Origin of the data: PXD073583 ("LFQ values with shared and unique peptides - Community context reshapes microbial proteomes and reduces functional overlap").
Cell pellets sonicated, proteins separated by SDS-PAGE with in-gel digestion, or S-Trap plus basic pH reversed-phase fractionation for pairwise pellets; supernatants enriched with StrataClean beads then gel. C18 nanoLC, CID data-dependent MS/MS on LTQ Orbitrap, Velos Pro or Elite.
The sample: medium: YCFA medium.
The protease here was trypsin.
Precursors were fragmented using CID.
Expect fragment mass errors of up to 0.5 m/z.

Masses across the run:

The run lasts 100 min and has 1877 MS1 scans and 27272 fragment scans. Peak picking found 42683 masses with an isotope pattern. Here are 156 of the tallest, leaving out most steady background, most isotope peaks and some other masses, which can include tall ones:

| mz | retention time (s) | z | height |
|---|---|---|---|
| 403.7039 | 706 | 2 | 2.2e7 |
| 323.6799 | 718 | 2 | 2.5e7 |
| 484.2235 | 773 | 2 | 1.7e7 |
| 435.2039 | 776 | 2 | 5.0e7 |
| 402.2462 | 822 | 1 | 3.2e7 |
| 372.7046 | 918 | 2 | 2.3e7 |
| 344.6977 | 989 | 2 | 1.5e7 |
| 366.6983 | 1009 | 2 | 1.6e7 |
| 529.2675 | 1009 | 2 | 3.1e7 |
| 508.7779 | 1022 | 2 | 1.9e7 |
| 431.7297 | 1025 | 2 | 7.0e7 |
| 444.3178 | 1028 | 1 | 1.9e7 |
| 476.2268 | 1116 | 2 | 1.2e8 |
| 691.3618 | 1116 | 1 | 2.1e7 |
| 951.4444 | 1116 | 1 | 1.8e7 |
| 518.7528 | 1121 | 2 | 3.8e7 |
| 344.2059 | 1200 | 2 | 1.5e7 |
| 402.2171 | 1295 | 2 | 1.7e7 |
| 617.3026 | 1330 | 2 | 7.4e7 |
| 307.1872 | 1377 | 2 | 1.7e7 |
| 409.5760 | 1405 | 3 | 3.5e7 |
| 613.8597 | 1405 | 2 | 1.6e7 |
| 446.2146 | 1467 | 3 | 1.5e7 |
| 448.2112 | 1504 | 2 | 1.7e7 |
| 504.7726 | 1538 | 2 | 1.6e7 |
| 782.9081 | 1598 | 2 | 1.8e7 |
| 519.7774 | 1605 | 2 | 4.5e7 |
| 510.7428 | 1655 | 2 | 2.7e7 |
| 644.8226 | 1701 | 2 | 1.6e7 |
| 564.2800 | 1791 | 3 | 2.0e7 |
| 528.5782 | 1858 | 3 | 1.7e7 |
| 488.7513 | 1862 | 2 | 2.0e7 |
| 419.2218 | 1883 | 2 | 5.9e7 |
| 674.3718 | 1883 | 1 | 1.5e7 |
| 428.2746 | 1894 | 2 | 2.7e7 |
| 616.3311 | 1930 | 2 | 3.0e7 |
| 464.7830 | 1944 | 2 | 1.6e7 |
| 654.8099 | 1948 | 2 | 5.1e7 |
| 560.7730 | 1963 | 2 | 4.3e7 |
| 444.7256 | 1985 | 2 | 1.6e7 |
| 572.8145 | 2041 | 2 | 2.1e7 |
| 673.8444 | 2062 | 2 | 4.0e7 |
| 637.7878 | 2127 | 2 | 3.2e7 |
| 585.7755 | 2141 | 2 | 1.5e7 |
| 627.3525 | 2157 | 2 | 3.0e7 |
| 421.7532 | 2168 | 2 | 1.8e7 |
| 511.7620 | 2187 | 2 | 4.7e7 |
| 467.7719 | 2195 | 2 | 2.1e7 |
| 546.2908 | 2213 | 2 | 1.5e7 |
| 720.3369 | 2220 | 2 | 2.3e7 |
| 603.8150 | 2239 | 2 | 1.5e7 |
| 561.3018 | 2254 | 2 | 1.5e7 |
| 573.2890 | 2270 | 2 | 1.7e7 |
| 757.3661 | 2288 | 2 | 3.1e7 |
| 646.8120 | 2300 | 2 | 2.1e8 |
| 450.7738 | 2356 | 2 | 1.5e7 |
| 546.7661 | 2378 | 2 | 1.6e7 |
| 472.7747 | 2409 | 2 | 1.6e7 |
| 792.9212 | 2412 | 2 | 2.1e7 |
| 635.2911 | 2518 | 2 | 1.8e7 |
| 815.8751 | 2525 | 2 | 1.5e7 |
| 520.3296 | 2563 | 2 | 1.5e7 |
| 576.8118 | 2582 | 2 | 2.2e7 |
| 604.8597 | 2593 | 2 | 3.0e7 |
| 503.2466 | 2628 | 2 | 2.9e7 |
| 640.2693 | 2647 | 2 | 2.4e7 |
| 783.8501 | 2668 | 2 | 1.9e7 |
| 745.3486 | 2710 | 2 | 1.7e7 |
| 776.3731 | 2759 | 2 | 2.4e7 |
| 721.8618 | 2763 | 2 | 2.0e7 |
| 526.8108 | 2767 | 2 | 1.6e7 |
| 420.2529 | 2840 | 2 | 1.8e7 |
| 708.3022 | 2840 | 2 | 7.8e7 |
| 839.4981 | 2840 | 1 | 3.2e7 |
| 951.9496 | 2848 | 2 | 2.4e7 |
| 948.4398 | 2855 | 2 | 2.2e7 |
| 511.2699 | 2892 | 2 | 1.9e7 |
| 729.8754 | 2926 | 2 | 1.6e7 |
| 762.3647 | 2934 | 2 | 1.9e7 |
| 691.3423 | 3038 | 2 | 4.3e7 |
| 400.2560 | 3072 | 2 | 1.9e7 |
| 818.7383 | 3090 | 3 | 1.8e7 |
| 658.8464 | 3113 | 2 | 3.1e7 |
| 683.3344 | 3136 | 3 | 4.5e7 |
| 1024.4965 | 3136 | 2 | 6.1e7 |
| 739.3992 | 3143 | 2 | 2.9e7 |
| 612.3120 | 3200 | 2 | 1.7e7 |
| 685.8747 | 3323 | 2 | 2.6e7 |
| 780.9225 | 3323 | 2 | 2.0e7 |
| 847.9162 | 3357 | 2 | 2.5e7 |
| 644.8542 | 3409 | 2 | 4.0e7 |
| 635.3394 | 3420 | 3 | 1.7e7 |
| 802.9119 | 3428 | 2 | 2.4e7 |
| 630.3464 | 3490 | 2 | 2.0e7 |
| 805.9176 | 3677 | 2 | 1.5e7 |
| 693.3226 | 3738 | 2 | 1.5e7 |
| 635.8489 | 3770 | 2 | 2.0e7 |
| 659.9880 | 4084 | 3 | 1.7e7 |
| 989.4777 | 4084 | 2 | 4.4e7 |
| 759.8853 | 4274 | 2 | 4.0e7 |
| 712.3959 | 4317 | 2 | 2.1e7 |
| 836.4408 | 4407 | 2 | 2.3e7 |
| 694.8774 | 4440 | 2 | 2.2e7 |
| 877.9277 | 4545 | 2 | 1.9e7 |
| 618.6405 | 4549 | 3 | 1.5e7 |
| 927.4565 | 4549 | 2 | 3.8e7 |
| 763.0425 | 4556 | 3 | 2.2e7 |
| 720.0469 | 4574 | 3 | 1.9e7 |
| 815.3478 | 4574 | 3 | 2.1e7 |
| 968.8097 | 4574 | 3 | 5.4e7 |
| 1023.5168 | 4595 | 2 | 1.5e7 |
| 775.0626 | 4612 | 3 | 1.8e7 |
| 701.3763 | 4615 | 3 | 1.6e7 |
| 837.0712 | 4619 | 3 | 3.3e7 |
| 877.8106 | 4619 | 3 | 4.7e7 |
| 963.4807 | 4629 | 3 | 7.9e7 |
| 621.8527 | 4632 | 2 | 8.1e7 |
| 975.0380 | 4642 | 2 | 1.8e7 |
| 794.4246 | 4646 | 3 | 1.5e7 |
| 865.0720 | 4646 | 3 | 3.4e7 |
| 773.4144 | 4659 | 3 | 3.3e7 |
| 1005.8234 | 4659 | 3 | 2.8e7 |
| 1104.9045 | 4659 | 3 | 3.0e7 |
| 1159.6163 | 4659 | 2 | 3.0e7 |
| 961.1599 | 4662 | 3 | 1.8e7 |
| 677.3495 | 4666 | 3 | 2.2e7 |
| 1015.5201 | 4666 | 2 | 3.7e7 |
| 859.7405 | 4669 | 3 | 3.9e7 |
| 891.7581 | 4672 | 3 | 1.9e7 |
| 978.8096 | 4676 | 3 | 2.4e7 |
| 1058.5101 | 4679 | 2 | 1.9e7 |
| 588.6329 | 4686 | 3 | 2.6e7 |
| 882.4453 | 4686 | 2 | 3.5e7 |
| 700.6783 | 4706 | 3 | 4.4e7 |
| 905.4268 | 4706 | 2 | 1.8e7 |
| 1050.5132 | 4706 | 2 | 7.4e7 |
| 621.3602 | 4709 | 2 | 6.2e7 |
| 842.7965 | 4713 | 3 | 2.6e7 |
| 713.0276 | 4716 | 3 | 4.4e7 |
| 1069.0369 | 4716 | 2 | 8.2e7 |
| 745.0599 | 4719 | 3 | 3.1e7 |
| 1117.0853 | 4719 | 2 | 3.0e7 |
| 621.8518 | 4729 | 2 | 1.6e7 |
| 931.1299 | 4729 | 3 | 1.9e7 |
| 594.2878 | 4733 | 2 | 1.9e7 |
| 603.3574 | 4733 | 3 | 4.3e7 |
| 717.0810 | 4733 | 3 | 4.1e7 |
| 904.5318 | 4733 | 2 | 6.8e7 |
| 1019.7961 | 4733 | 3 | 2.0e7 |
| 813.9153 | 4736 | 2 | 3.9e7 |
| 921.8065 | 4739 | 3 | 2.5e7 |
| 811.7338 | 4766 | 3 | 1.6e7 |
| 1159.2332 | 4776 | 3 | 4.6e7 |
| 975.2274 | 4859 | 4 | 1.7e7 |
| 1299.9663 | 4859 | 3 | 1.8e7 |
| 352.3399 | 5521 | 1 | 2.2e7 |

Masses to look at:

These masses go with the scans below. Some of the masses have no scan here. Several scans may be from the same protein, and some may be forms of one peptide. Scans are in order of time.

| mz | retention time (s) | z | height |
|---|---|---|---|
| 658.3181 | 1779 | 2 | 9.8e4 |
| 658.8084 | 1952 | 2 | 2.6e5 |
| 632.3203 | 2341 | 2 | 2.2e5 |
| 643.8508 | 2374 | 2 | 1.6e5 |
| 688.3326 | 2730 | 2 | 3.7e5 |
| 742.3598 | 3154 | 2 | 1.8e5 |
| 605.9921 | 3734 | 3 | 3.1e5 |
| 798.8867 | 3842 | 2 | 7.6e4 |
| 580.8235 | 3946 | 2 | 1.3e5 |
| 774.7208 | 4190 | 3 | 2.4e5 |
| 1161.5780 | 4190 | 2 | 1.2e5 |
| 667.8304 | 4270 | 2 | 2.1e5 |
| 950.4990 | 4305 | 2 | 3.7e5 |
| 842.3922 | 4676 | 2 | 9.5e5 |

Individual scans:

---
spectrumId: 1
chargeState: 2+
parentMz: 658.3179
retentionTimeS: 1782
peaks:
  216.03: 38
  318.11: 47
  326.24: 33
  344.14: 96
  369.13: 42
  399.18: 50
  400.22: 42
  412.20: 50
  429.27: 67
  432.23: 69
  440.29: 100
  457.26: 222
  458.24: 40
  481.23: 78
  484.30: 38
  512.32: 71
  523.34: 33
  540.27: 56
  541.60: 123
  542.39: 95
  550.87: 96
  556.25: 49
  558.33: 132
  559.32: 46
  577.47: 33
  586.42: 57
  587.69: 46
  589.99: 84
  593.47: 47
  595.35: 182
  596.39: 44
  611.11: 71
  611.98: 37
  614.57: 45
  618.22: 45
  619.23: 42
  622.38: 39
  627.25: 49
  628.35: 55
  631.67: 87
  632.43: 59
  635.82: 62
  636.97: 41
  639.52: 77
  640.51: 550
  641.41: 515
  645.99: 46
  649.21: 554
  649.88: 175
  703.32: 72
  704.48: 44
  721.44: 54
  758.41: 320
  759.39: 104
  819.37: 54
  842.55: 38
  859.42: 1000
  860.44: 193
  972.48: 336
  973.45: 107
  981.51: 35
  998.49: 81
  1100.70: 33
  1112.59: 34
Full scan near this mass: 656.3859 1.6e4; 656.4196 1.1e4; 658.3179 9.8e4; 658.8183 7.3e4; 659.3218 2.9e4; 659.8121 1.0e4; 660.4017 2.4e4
Proposed sequence: SGAQITYNYNGK
ID confidence: 99%
Runners-up: -
Protein: DUF5722 domain-containing protein (SAMN02745229_02069, A0A1M5Z8L1, Butyrivibrio fibrisolvens)
Ion assignments: [(859.42, "y7"), (649.21, "p-H2O++"), (972.48, "y8"), (758.41, "y6"), (457.26, "b5"), (860.44, "y7 iso1"), (595.35, "y5"), (558.33, "b6"), (973.45, "y8 iso1"), (759.39, "y6 iso1"), (440.29, "b5-NH3"), (550.87, "y9++"), (344.14, "b4"), (998.49, "b9"), (481.23, "y4"), (703.32, "b7-H2O"), (429.27, "a5"), (586.42, "y10++"), (540.27, "b6-H2O"), (721.44, "b7"), (318.11, "y3"), (559.32, "b6 iso1"), (596.39, "y5 iso1"), (458.24, "b5 iso1"), (216.03, "b3"), (981.51, "b9-NH3"), (1112.59, "b10"), (326.24, "b4-H2O"), (1100.70, "y9")]

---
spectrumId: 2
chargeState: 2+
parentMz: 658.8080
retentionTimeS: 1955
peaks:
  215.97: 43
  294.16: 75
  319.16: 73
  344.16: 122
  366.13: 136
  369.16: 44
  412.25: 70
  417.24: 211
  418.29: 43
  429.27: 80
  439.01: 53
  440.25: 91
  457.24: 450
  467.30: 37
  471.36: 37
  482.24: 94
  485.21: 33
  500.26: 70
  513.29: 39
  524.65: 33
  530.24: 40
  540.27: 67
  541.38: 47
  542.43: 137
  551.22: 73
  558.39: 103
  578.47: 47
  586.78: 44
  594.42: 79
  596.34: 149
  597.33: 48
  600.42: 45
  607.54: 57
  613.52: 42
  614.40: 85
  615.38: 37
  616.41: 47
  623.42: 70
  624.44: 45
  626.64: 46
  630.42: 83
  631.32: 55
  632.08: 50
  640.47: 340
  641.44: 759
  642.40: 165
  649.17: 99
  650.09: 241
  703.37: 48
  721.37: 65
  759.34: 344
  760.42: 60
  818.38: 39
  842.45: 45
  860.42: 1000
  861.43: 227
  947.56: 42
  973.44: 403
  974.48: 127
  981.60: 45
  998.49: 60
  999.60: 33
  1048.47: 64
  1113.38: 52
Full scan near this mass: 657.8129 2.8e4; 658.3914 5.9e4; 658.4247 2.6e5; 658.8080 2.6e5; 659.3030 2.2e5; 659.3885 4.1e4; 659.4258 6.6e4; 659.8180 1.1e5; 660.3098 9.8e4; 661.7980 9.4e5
Relative to scan 1, this peptide measures about 0.98 Da heavier. Recurring here: that scan's b3, b4, b5, b6, b7, b9 and y10++.
Proposed sequence: SGAQITYNYN[Deamidated]GK
ID confidence: 98%
Runners-up: -
Protein: DUF5722 domain-containing protein (SAMN02745229_02069, A0A1M5Z8L1, Butyrivibrio fibrisolvens)
Ion assignments: [(860.42, "y7"), (457.24, "b5"), (973.44, "y8"), (759.34, "y6"), (650.09, "p-H2O++"), (861.43, "y7 iso1"), (596.34, "y5"), (542.43, "y9-H2O++"), (974.48, "y8 iso1"), (344.16, "b4"), (558.39, "b6"), (482.24, "y4"), (440.25, "b5-NH3"), (429.27, "a5"), (319.16, "y3"), (540.27, "b6-H2O"), (721.37, "b7"), (760.42, "y6 iso1"), (998.49, "b9"), (1113.38, "b10"), (703.37, "b7-H2O"), (597.33, "y5 iso1"), (842.45, "y7-H2O"), (586.78, "y10++"), (215.97, "b3"), (818.38, "b8-NH3"), (999.60, "b9 iso1")]

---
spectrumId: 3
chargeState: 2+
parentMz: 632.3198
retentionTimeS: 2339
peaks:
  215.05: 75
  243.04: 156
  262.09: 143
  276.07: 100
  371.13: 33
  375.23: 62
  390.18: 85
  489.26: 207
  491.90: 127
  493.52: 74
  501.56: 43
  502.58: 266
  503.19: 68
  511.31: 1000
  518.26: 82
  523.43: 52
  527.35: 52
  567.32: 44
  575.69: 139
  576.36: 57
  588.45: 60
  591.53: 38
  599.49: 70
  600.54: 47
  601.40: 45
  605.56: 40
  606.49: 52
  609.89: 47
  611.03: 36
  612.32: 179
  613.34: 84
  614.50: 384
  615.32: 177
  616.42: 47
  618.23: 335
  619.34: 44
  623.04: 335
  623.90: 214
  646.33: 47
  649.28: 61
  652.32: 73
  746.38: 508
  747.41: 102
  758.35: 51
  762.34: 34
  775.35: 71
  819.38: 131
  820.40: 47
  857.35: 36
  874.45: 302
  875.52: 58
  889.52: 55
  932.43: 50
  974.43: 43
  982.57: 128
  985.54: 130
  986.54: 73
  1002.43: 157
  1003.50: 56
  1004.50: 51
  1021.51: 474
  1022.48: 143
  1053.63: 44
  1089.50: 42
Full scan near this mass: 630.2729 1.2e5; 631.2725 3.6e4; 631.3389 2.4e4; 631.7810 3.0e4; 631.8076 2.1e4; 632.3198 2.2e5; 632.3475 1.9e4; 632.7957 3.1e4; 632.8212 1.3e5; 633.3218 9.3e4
Proposed sequence: LEFQQENLSR
ID confidence: 99%
Runners-up: -
Protein: Chromosome partition protein Smc (smc, A0A1M5TAB2, Butyrivibrio fibrisolvens)
Ion assignments: [(511.31, "y8++"), (746.38, "y6"), (1021.51, "y8"), (623.04, "p-H2O++"), (618.23, "y5"), (874.45, "y7"), (489.26, "y4"), (1002.43, "b8"), (243.04, "b2"), (262.09, "y2"), (1022.48, "y8 iso1"), (575.69, "y9++"), (747.41, "y6 iso1"), (390.18, "b3"), (518.26, "b4"), (215.05, "a2"), (775.35, "b6"), (375.23, "y3"), (875.52, "y7 iso1"), (889.52, "b7"), (758.35, "b6-NH3"), (646.33, "b5"), (619.34, "y5 iso1"), (974.43, "a8"), (1089.50, "b9"), (857.35, "y7-NH3")]

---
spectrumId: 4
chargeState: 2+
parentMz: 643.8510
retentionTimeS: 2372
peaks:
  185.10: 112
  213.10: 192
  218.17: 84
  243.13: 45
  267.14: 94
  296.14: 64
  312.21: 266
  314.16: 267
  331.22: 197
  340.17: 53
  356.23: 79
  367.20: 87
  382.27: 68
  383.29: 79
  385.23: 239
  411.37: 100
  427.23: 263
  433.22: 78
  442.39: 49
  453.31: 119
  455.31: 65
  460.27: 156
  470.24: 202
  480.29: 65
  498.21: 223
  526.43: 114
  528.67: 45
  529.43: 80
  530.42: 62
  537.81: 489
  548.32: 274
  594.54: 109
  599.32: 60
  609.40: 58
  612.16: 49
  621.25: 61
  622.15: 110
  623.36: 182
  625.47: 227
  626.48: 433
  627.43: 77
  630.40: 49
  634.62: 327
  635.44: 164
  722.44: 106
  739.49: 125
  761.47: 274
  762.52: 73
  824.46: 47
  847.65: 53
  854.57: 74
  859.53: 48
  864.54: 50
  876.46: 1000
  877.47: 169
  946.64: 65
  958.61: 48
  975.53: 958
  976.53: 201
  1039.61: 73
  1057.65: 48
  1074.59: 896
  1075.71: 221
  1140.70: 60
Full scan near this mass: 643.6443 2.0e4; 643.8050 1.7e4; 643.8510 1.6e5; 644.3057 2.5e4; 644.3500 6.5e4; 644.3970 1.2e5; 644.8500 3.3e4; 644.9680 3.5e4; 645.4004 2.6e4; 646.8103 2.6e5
Proposed sequence: VLVVDNVDNATK
ID confidence: 99%
Runners-up: -
Protein: Chromosome partition protein Smc (smc, A0A1M5TAB2, Butyrivibrio fibrisolvens)
Ion assignments: [(876.46, "y8"), (975.53, "y9"), (1074.59, "y10"), (537.81, "y10++"), (634.62, "p-H2O++"), (548.32, "y5"), (761.47, "y7"), (312.21, "b3"), (1075.71, "y10 iso1"), (976.53, "y9 iso1"), (213.10, "b2"), (623.36, "b6-NH3"), (877.47, "y8 iso1"), (739.49, "b7"), (526.43, "b5"), (185.10, "a2"), (594.54, "y11++"), (722.44, "b7-NH3"), (411.37, "b4"), (383.29, "a4"), (433.22, "y4"), (854.57, "b8"), (1039.61, "b10"), (762.52, "y7 iso1"), (1140.70, "b11"), (630.40, "y6-NH3"), (1057.65, "y10-NH3")]

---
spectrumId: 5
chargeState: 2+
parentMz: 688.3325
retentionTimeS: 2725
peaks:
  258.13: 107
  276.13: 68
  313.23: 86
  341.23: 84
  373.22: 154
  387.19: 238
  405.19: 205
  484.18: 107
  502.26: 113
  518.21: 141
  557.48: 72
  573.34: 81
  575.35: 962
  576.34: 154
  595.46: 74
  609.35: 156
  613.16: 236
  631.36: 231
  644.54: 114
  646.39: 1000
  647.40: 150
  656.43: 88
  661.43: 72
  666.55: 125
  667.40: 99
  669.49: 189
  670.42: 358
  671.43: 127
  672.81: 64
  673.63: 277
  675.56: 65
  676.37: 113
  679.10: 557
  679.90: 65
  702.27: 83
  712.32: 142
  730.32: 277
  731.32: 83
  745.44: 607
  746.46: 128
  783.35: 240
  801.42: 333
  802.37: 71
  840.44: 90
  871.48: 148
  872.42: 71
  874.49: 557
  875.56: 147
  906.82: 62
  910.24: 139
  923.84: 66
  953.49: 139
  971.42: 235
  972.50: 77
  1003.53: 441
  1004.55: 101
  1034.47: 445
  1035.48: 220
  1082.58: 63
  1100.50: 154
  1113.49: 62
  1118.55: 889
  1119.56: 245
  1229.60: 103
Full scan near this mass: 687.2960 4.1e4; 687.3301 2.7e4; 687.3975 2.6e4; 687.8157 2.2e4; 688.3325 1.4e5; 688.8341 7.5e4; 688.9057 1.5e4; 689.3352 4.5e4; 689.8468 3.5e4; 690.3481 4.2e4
Proposed sequence: TGVDEEVAGLEEK
ID confidence: 99%
Runners-up: -
Protein: Chromosome partition protein Smc (smc, A0A1M5TAB2, Butyrivibrio fibrisolvens)
Ion assignments: [(646.39, "y6"), (575.35, "y5"), (1118.55, "y10"), (745.44, "y7"), (679.10, "p-H2O++"), (874.49, "y8"), (1003.53, "y9"), (801.42, "b8"), (730.32, "b7"), (1119.56, "y10 iso1"), (783.35, "b8-H2O"), (387.19, "y3-H2O"), (971.42, "b10"), (631.36, "b6"), (405.19, "y3"), (609.35, "y11++"), (576.34, "y5 iso1"), (373.22, "b4"), (1100.50, "b11"), (647.40, "y6 iso1"), (875.56, "y8 iso1"), (712.32, "b7-H2O"), (518.21, "y4"), (953.49, "b10-H2O"), (746.46, "y7 iso1"), (502.26, "b5"), (258.13, "b3"), (484.18, "b5-H2O"), (1229.60, "b12"), (1004.55, "y9 iso1"), (840.44, "b9-H2O"), (731.32, "b7 iso1"), (972.50, "b10 iso1"), (802.37, "b8 iso1"), (276.13, "y2"), (1082.58, "b11-H2O")]

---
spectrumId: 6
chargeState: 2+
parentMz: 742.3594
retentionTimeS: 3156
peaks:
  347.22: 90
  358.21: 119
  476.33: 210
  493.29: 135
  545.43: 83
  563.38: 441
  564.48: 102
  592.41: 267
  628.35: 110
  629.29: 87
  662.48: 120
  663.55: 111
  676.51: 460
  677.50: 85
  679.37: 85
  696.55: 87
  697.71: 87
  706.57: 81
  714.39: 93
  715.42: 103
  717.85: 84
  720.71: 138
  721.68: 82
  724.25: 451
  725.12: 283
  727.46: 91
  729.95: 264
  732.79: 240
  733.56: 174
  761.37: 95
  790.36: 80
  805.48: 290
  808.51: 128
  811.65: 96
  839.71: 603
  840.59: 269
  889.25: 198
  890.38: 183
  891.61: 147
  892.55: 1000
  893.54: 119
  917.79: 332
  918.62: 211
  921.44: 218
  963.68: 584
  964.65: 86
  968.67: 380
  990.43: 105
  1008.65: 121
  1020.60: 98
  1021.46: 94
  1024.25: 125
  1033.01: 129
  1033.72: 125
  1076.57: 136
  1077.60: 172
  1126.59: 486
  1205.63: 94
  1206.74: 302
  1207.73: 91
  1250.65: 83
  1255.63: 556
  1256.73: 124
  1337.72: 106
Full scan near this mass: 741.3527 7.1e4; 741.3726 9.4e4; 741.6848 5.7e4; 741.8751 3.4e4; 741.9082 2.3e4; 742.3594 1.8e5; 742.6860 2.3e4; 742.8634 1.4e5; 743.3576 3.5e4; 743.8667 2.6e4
Proposed sequence: VEEYASELSELSK
ID confidence: 99%
Runners-up: -
Protein: Chromosome partition protein Smc (smc, A0A1M5TAB2, Butyrivibrio fibrisolvens)
Ion assignments: [(892.55, "y8"), (963.68, "y9"), (1255.63, "y11"), (1126.59, "y10"), (676.51, "y6"), (563.38, "y5"), (805.48, "y7"), (592.41, "b5"), (921.44, "b8"), (476.33, "y4"), (493.29, "a4"), (808.51, "b7"), (1256.73, "y11 iso1"), (1008.65, "b9"), (893.54, "y8 iso1"), (358.21, "b3"), (628.35, "y11++"), (1337.72, "b12"), (990.43, "b9-H2O"), (564.48, "y5 iso1"), (347.22, "y3"), (964.65, "y9 iso1"), (677.50, "y6 iso1"), (679.37, "b6"), (1250.65, "b11"), (790.36, "b7-H2O")]

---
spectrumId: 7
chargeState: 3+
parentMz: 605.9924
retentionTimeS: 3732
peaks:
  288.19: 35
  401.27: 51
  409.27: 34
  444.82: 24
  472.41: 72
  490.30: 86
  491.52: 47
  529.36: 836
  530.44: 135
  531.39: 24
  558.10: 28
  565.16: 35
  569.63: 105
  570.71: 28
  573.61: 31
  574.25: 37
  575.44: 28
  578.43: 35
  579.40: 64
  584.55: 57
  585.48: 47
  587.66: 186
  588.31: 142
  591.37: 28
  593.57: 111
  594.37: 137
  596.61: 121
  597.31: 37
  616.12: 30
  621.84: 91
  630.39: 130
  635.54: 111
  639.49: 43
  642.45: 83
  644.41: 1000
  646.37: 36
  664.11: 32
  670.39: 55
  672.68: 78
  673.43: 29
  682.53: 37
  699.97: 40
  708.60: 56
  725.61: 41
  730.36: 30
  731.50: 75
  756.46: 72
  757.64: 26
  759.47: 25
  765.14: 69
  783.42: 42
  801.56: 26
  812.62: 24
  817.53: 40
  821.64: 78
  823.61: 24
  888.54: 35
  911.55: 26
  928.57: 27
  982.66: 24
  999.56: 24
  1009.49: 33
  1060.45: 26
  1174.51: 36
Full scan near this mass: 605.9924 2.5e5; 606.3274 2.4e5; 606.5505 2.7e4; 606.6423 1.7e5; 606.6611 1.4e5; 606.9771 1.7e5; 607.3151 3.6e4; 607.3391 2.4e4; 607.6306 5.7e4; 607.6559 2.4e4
Proposed sequence: no peptide assigned

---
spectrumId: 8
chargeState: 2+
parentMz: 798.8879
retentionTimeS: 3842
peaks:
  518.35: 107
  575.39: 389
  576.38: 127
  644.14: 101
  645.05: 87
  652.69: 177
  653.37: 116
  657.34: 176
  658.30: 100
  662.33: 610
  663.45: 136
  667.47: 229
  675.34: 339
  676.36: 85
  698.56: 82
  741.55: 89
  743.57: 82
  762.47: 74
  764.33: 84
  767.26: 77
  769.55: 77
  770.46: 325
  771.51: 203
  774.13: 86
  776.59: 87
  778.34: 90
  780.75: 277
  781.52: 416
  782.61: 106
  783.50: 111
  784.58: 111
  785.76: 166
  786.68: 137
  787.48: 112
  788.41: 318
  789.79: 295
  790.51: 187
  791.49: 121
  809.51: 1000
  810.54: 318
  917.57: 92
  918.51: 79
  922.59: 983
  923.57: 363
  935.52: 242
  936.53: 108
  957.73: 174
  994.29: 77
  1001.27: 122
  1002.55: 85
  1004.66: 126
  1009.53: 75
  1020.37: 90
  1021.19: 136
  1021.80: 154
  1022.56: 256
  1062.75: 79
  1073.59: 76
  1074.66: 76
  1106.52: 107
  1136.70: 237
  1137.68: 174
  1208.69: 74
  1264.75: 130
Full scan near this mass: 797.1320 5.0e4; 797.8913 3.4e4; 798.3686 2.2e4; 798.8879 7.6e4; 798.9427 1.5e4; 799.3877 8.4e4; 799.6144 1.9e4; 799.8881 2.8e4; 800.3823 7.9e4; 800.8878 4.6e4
Proposed sequence: GGSMQDVIFSGTELR
ID confidence: 99%
Runners-up: -
Protein: Chromosome partition protein Smc (smc, A0A1M5TAB2, Butyrivibrio fibrisolvens)
Ion assignments: [(809.51, "y7"), (922.59, "y8"), (662.33, "y6"), (575.39, "y5"), (923.57, "y8 iso1"), (675.34, "b7"), (770.46, "y14++ or b8-H2O"), (810.54, "y7 iso1"), (788.41, "b8"), (1022.56, "b10"), (935.52, "b9"), (1136.70, "y10"), (657.34, "b7-H2O"), (1137.68, "y10 iso1"), (1021.80, "y9"), (663.45, "y6 iso1"), (1264.75, "y11"), (936.53, "b9 iso1"), (518.35, "y4"), (917.57, "b9-H2O"), (676.36, "b7 iso1"), (698.56, "y12++")]

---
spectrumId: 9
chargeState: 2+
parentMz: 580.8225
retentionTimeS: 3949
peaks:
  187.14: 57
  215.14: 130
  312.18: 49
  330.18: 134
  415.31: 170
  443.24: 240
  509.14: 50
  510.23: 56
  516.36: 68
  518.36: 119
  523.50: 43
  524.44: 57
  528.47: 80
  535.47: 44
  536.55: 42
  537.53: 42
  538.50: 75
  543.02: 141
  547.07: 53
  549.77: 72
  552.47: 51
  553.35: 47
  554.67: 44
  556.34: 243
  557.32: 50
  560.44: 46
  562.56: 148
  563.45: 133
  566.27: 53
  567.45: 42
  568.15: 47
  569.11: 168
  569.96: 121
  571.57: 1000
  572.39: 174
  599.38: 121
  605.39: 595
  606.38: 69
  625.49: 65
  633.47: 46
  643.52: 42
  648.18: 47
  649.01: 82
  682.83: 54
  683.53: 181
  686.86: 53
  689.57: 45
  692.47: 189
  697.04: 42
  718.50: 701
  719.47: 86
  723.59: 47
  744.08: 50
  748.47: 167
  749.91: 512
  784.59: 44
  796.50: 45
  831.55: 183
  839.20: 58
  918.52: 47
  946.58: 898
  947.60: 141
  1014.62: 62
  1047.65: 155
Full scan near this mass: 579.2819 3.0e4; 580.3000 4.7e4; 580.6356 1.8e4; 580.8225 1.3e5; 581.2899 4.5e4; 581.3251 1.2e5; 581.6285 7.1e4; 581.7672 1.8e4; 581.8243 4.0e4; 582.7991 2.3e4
Proposed sequence: ITDILSELEK
ID confidence: 99%
Runners-up: -
Protein: Chromosome partition protein Smc (smc, A0A1M5TAB2, Butyrivibrio fibrisolvens)
Ion assignments: [(571.57, "p-H2O++"), (946.58, "y8"), (718.50, "y6"), (605.39, "y5"), (556.34, "b5"), (443.24, "b4"), (831.55, "y7"), (415.31, "a4"), (1047.65, "y9"), (947.60, "y8 iso1"), (330.18, "b3"), (215.14, "b2"), (518.36, "y4"), (719.47, "y6 iso1"), (538.50, "b5-H2O"), (606.38, "y5 iso1"), (625.49, "b6-H2O"), (1014.62, "b9"), (187.14, "a2"), (524.44, "y9++"), (557.32, "b5 iso1"), (312.18, "b3-H2O"), (643.52, "b6")]

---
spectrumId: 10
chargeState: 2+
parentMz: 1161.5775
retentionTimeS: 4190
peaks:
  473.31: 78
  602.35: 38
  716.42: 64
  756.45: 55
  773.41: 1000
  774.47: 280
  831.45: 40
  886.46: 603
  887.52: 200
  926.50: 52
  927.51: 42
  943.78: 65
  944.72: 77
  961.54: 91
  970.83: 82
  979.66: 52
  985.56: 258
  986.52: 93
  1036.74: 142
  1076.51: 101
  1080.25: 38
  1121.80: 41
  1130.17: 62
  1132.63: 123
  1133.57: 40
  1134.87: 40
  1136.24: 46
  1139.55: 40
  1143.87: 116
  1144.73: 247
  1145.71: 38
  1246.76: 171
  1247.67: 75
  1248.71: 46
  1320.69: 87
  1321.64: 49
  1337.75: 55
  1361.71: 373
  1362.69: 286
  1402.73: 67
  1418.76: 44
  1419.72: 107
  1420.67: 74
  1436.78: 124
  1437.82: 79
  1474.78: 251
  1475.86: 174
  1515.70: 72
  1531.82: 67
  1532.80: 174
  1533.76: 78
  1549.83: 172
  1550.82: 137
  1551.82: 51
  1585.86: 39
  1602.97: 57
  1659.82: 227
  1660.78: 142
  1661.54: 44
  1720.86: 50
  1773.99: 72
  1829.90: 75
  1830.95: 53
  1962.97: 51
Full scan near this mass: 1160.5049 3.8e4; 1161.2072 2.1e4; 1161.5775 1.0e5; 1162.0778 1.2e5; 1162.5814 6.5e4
Proposed sequence: YSNQGLGQIDNFVIGNEINAR
ID confidence: 99%
Runners-up: -
Protein: DUF5722 domain-containing protein (SAMN02745229_02069, A0A1M5Z8L1, Butyrivibrio fibrisolvens)
Ion assignments: [(773.41, "y7"), (886.46, "y8"), (1361.71, "y12"), (1362.69, "y12 iso1"), (774.47, "y7 iso1"), (985.56, "y9"), (1474.78, "y13"), (1659.82, "y15"), (887.52, "y8 iso1"), (1532.80, "b14-NH3"), (1475.86, "y13 iso1"), (1549.83, "b14"), (1246.76, "y11"), (1036.74, "y19++"), (1660.78, "y15 iso1"), (1550.82, "b14 iso1"), (1436.78, "b13"), (1132.63, "y10"), (1419.72, "b13-NH3"), (1076.51, "b10"), (986.52, "y9 iso1"), (961.54, "b9"), (1320.69, "b12-NH3"), (1437.82, "b13 iso1"), (473.31, "y4"), (1533.76, "b14-NH3 iso1"), (1829.90, "y17"), (1247.67, "y11 iso1"), (1420.67, "b13-NH3 iso1"), (1531.82, "b14-H2O"), (716.42, "y6"), (1602.97, "y14"), (756.45, "y7-NH3"), (1337.75, "b12"), (1830.95, "y17 iso1"), (979.66, "y18++"), (1962.97, "b18"), (1720.86, "b16"), (1321.64, "b12-NH3 iso1"), (1418.76, "b13-H2O"), (1133.57, "y10 iso1"), (831.45, "b8-NH3"), (1585.86, "y14-NH3"), (1080.25, "y20++"), (602.35, "y5")]

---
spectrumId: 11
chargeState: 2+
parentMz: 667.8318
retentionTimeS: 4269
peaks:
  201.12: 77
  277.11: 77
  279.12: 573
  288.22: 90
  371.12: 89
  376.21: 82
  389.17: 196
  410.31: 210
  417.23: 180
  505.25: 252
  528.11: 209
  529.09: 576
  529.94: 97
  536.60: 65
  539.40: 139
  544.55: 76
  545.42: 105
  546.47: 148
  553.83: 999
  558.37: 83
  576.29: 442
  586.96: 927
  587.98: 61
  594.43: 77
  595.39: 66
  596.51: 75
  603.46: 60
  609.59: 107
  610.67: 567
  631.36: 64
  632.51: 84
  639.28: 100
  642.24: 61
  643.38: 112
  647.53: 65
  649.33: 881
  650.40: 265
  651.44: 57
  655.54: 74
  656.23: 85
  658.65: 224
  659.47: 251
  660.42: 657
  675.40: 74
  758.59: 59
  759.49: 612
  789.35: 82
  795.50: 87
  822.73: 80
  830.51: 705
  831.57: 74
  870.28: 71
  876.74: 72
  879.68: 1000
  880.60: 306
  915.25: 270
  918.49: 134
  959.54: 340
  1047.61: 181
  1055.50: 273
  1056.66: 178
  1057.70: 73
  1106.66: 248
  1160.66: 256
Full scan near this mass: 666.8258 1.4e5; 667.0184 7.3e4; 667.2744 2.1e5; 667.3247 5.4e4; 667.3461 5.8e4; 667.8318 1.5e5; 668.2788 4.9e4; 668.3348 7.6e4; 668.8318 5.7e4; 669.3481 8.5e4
Proposed sequence: DIFEAVNEEIR
ID confidence: 99%
Runners-up: -
Protein: Chromosome partition protein Smc (smc, A0A1M5TAB2, Butyrivibrio fibrisolvens)
Ion assignments: [(553.83, "y9++"), (830.51, "y7"), (660.42, "y5"), (759.49, "y6"), (610.67, "y10++"), (576.29, "b5"), (959.54, "y8"), (1160.66, "b10"), (505.25, "b4"), (1106.66, "y9"), (1047.61, "b9"), (417.23, "y3"), (546.47, "y4"), (918.49, "b8"), (643.38, "y5-NH3"), (288.22, "y2"), (558.37, "b5-H2O"), (376.21, "b3"), (789.35, "b7"), (201.12, "a2"), (831.57, "y7 iso1"), (675.40, "b6")]

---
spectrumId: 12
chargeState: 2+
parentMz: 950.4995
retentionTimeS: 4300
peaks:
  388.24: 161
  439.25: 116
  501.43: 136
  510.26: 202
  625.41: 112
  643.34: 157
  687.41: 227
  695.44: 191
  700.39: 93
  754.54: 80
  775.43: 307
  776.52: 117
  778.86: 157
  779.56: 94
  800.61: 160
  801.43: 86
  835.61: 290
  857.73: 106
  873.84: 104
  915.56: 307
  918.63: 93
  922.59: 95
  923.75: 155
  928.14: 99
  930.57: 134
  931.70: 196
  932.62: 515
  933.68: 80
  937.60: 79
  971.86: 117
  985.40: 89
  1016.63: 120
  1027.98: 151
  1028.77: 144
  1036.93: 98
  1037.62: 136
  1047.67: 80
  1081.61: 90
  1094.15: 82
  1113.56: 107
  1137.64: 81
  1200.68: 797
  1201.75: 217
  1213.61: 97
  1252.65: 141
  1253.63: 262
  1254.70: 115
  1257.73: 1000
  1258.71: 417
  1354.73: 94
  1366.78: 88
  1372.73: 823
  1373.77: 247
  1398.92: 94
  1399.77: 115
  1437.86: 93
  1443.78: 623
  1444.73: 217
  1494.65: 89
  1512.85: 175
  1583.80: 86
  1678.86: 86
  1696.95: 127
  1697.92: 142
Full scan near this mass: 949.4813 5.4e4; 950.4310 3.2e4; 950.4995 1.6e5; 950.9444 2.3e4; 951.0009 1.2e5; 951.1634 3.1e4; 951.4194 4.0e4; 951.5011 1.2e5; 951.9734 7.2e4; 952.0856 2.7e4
Proposed sequence: unknown

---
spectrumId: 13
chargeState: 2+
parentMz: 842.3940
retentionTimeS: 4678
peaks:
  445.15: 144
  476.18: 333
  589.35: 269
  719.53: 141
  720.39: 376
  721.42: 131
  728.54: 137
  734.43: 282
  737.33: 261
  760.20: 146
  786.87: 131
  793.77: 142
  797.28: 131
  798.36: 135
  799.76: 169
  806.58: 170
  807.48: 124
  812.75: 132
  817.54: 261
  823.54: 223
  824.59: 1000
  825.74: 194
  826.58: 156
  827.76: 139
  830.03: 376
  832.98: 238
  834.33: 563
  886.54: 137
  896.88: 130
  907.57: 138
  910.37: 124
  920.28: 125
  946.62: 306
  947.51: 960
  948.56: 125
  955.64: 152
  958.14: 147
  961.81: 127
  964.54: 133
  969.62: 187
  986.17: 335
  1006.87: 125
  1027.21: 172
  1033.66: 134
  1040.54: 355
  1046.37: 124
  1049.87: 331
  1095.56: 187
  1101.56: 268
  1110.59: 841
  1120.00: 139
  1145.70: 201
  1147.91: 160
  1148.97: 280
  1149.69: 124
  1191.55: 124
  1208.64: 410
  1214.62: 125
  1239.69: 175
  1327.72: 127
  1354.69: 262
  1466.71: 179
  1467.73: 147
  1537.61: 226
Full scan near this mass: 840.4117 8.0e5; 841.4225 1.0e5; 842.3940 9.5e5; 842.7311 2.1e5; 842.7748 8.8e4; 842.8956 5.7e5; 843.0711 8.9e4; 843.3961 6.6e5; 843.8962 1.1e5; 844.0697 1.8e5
Proposed sequence: no peptide assigned

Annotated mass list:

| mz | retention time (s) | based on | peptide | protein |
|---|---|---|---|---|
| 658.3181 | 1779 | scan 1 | SGAQITYNYNGK | DUF5722 domain-containing protein (A0A1M5Z8L1) |
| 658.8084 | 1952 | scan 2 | SGAQITYNYN[Deamidated]GK | DUF5722 domain-containing protein (A0A1M5Z8L1) |
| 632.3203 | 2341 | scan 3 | LEFQQENLSR | smc |
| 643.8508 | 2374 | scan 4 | VLVVDNVDNATK | smc |
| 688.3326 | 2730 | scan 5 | TGVDEEVAGLEEK | smc |
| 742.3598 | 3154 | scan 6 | VEEYASELSELSK | smc |
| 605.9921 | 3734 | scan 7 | unassigned | - |
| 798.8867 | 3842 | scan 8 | GGSMQDVIFSGTELR | smc |
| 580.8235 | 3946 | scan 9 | ITDILSELEK | smc |
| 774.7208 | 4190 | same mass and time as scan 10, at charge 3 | YSNQGLGQIDNFVIGNEINAR | DUF5722 domain-containing protein (A0A1M5Z8L1) |
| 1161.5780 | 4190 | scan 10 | YSNQGLGQIDNFVIGNEINAR | DUF5722 domain-containing protein (A0A1M5Z8L1) |
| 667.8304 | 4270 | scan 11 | DIFEAVNEEIR | smc |
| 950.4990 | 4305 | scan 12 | unassigned | - |
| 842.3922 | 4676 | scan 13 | unassigned | - |

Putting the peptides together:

- Scans 1, 2 and 10: 2 peptides of DUF5722 domain-containing protein (SAMN02745229_02069, A0A1M5Z8L1, Butyrivibrio fibrisolvens). These scans cover residues 190-201 and 278-298 of its 536 residues.
- Scans 3, 4, 5, 6, 8, 9 and 11: 7 peptides of Chromosome partition protein Smc (smc, A0A1M5TAB2, Butyrivibrio fibrisolvens). These scans cover residues 58-72, 191-200, 347-359, 442-452, 625-636, 791-803 and 826-835 of its 1185 residues.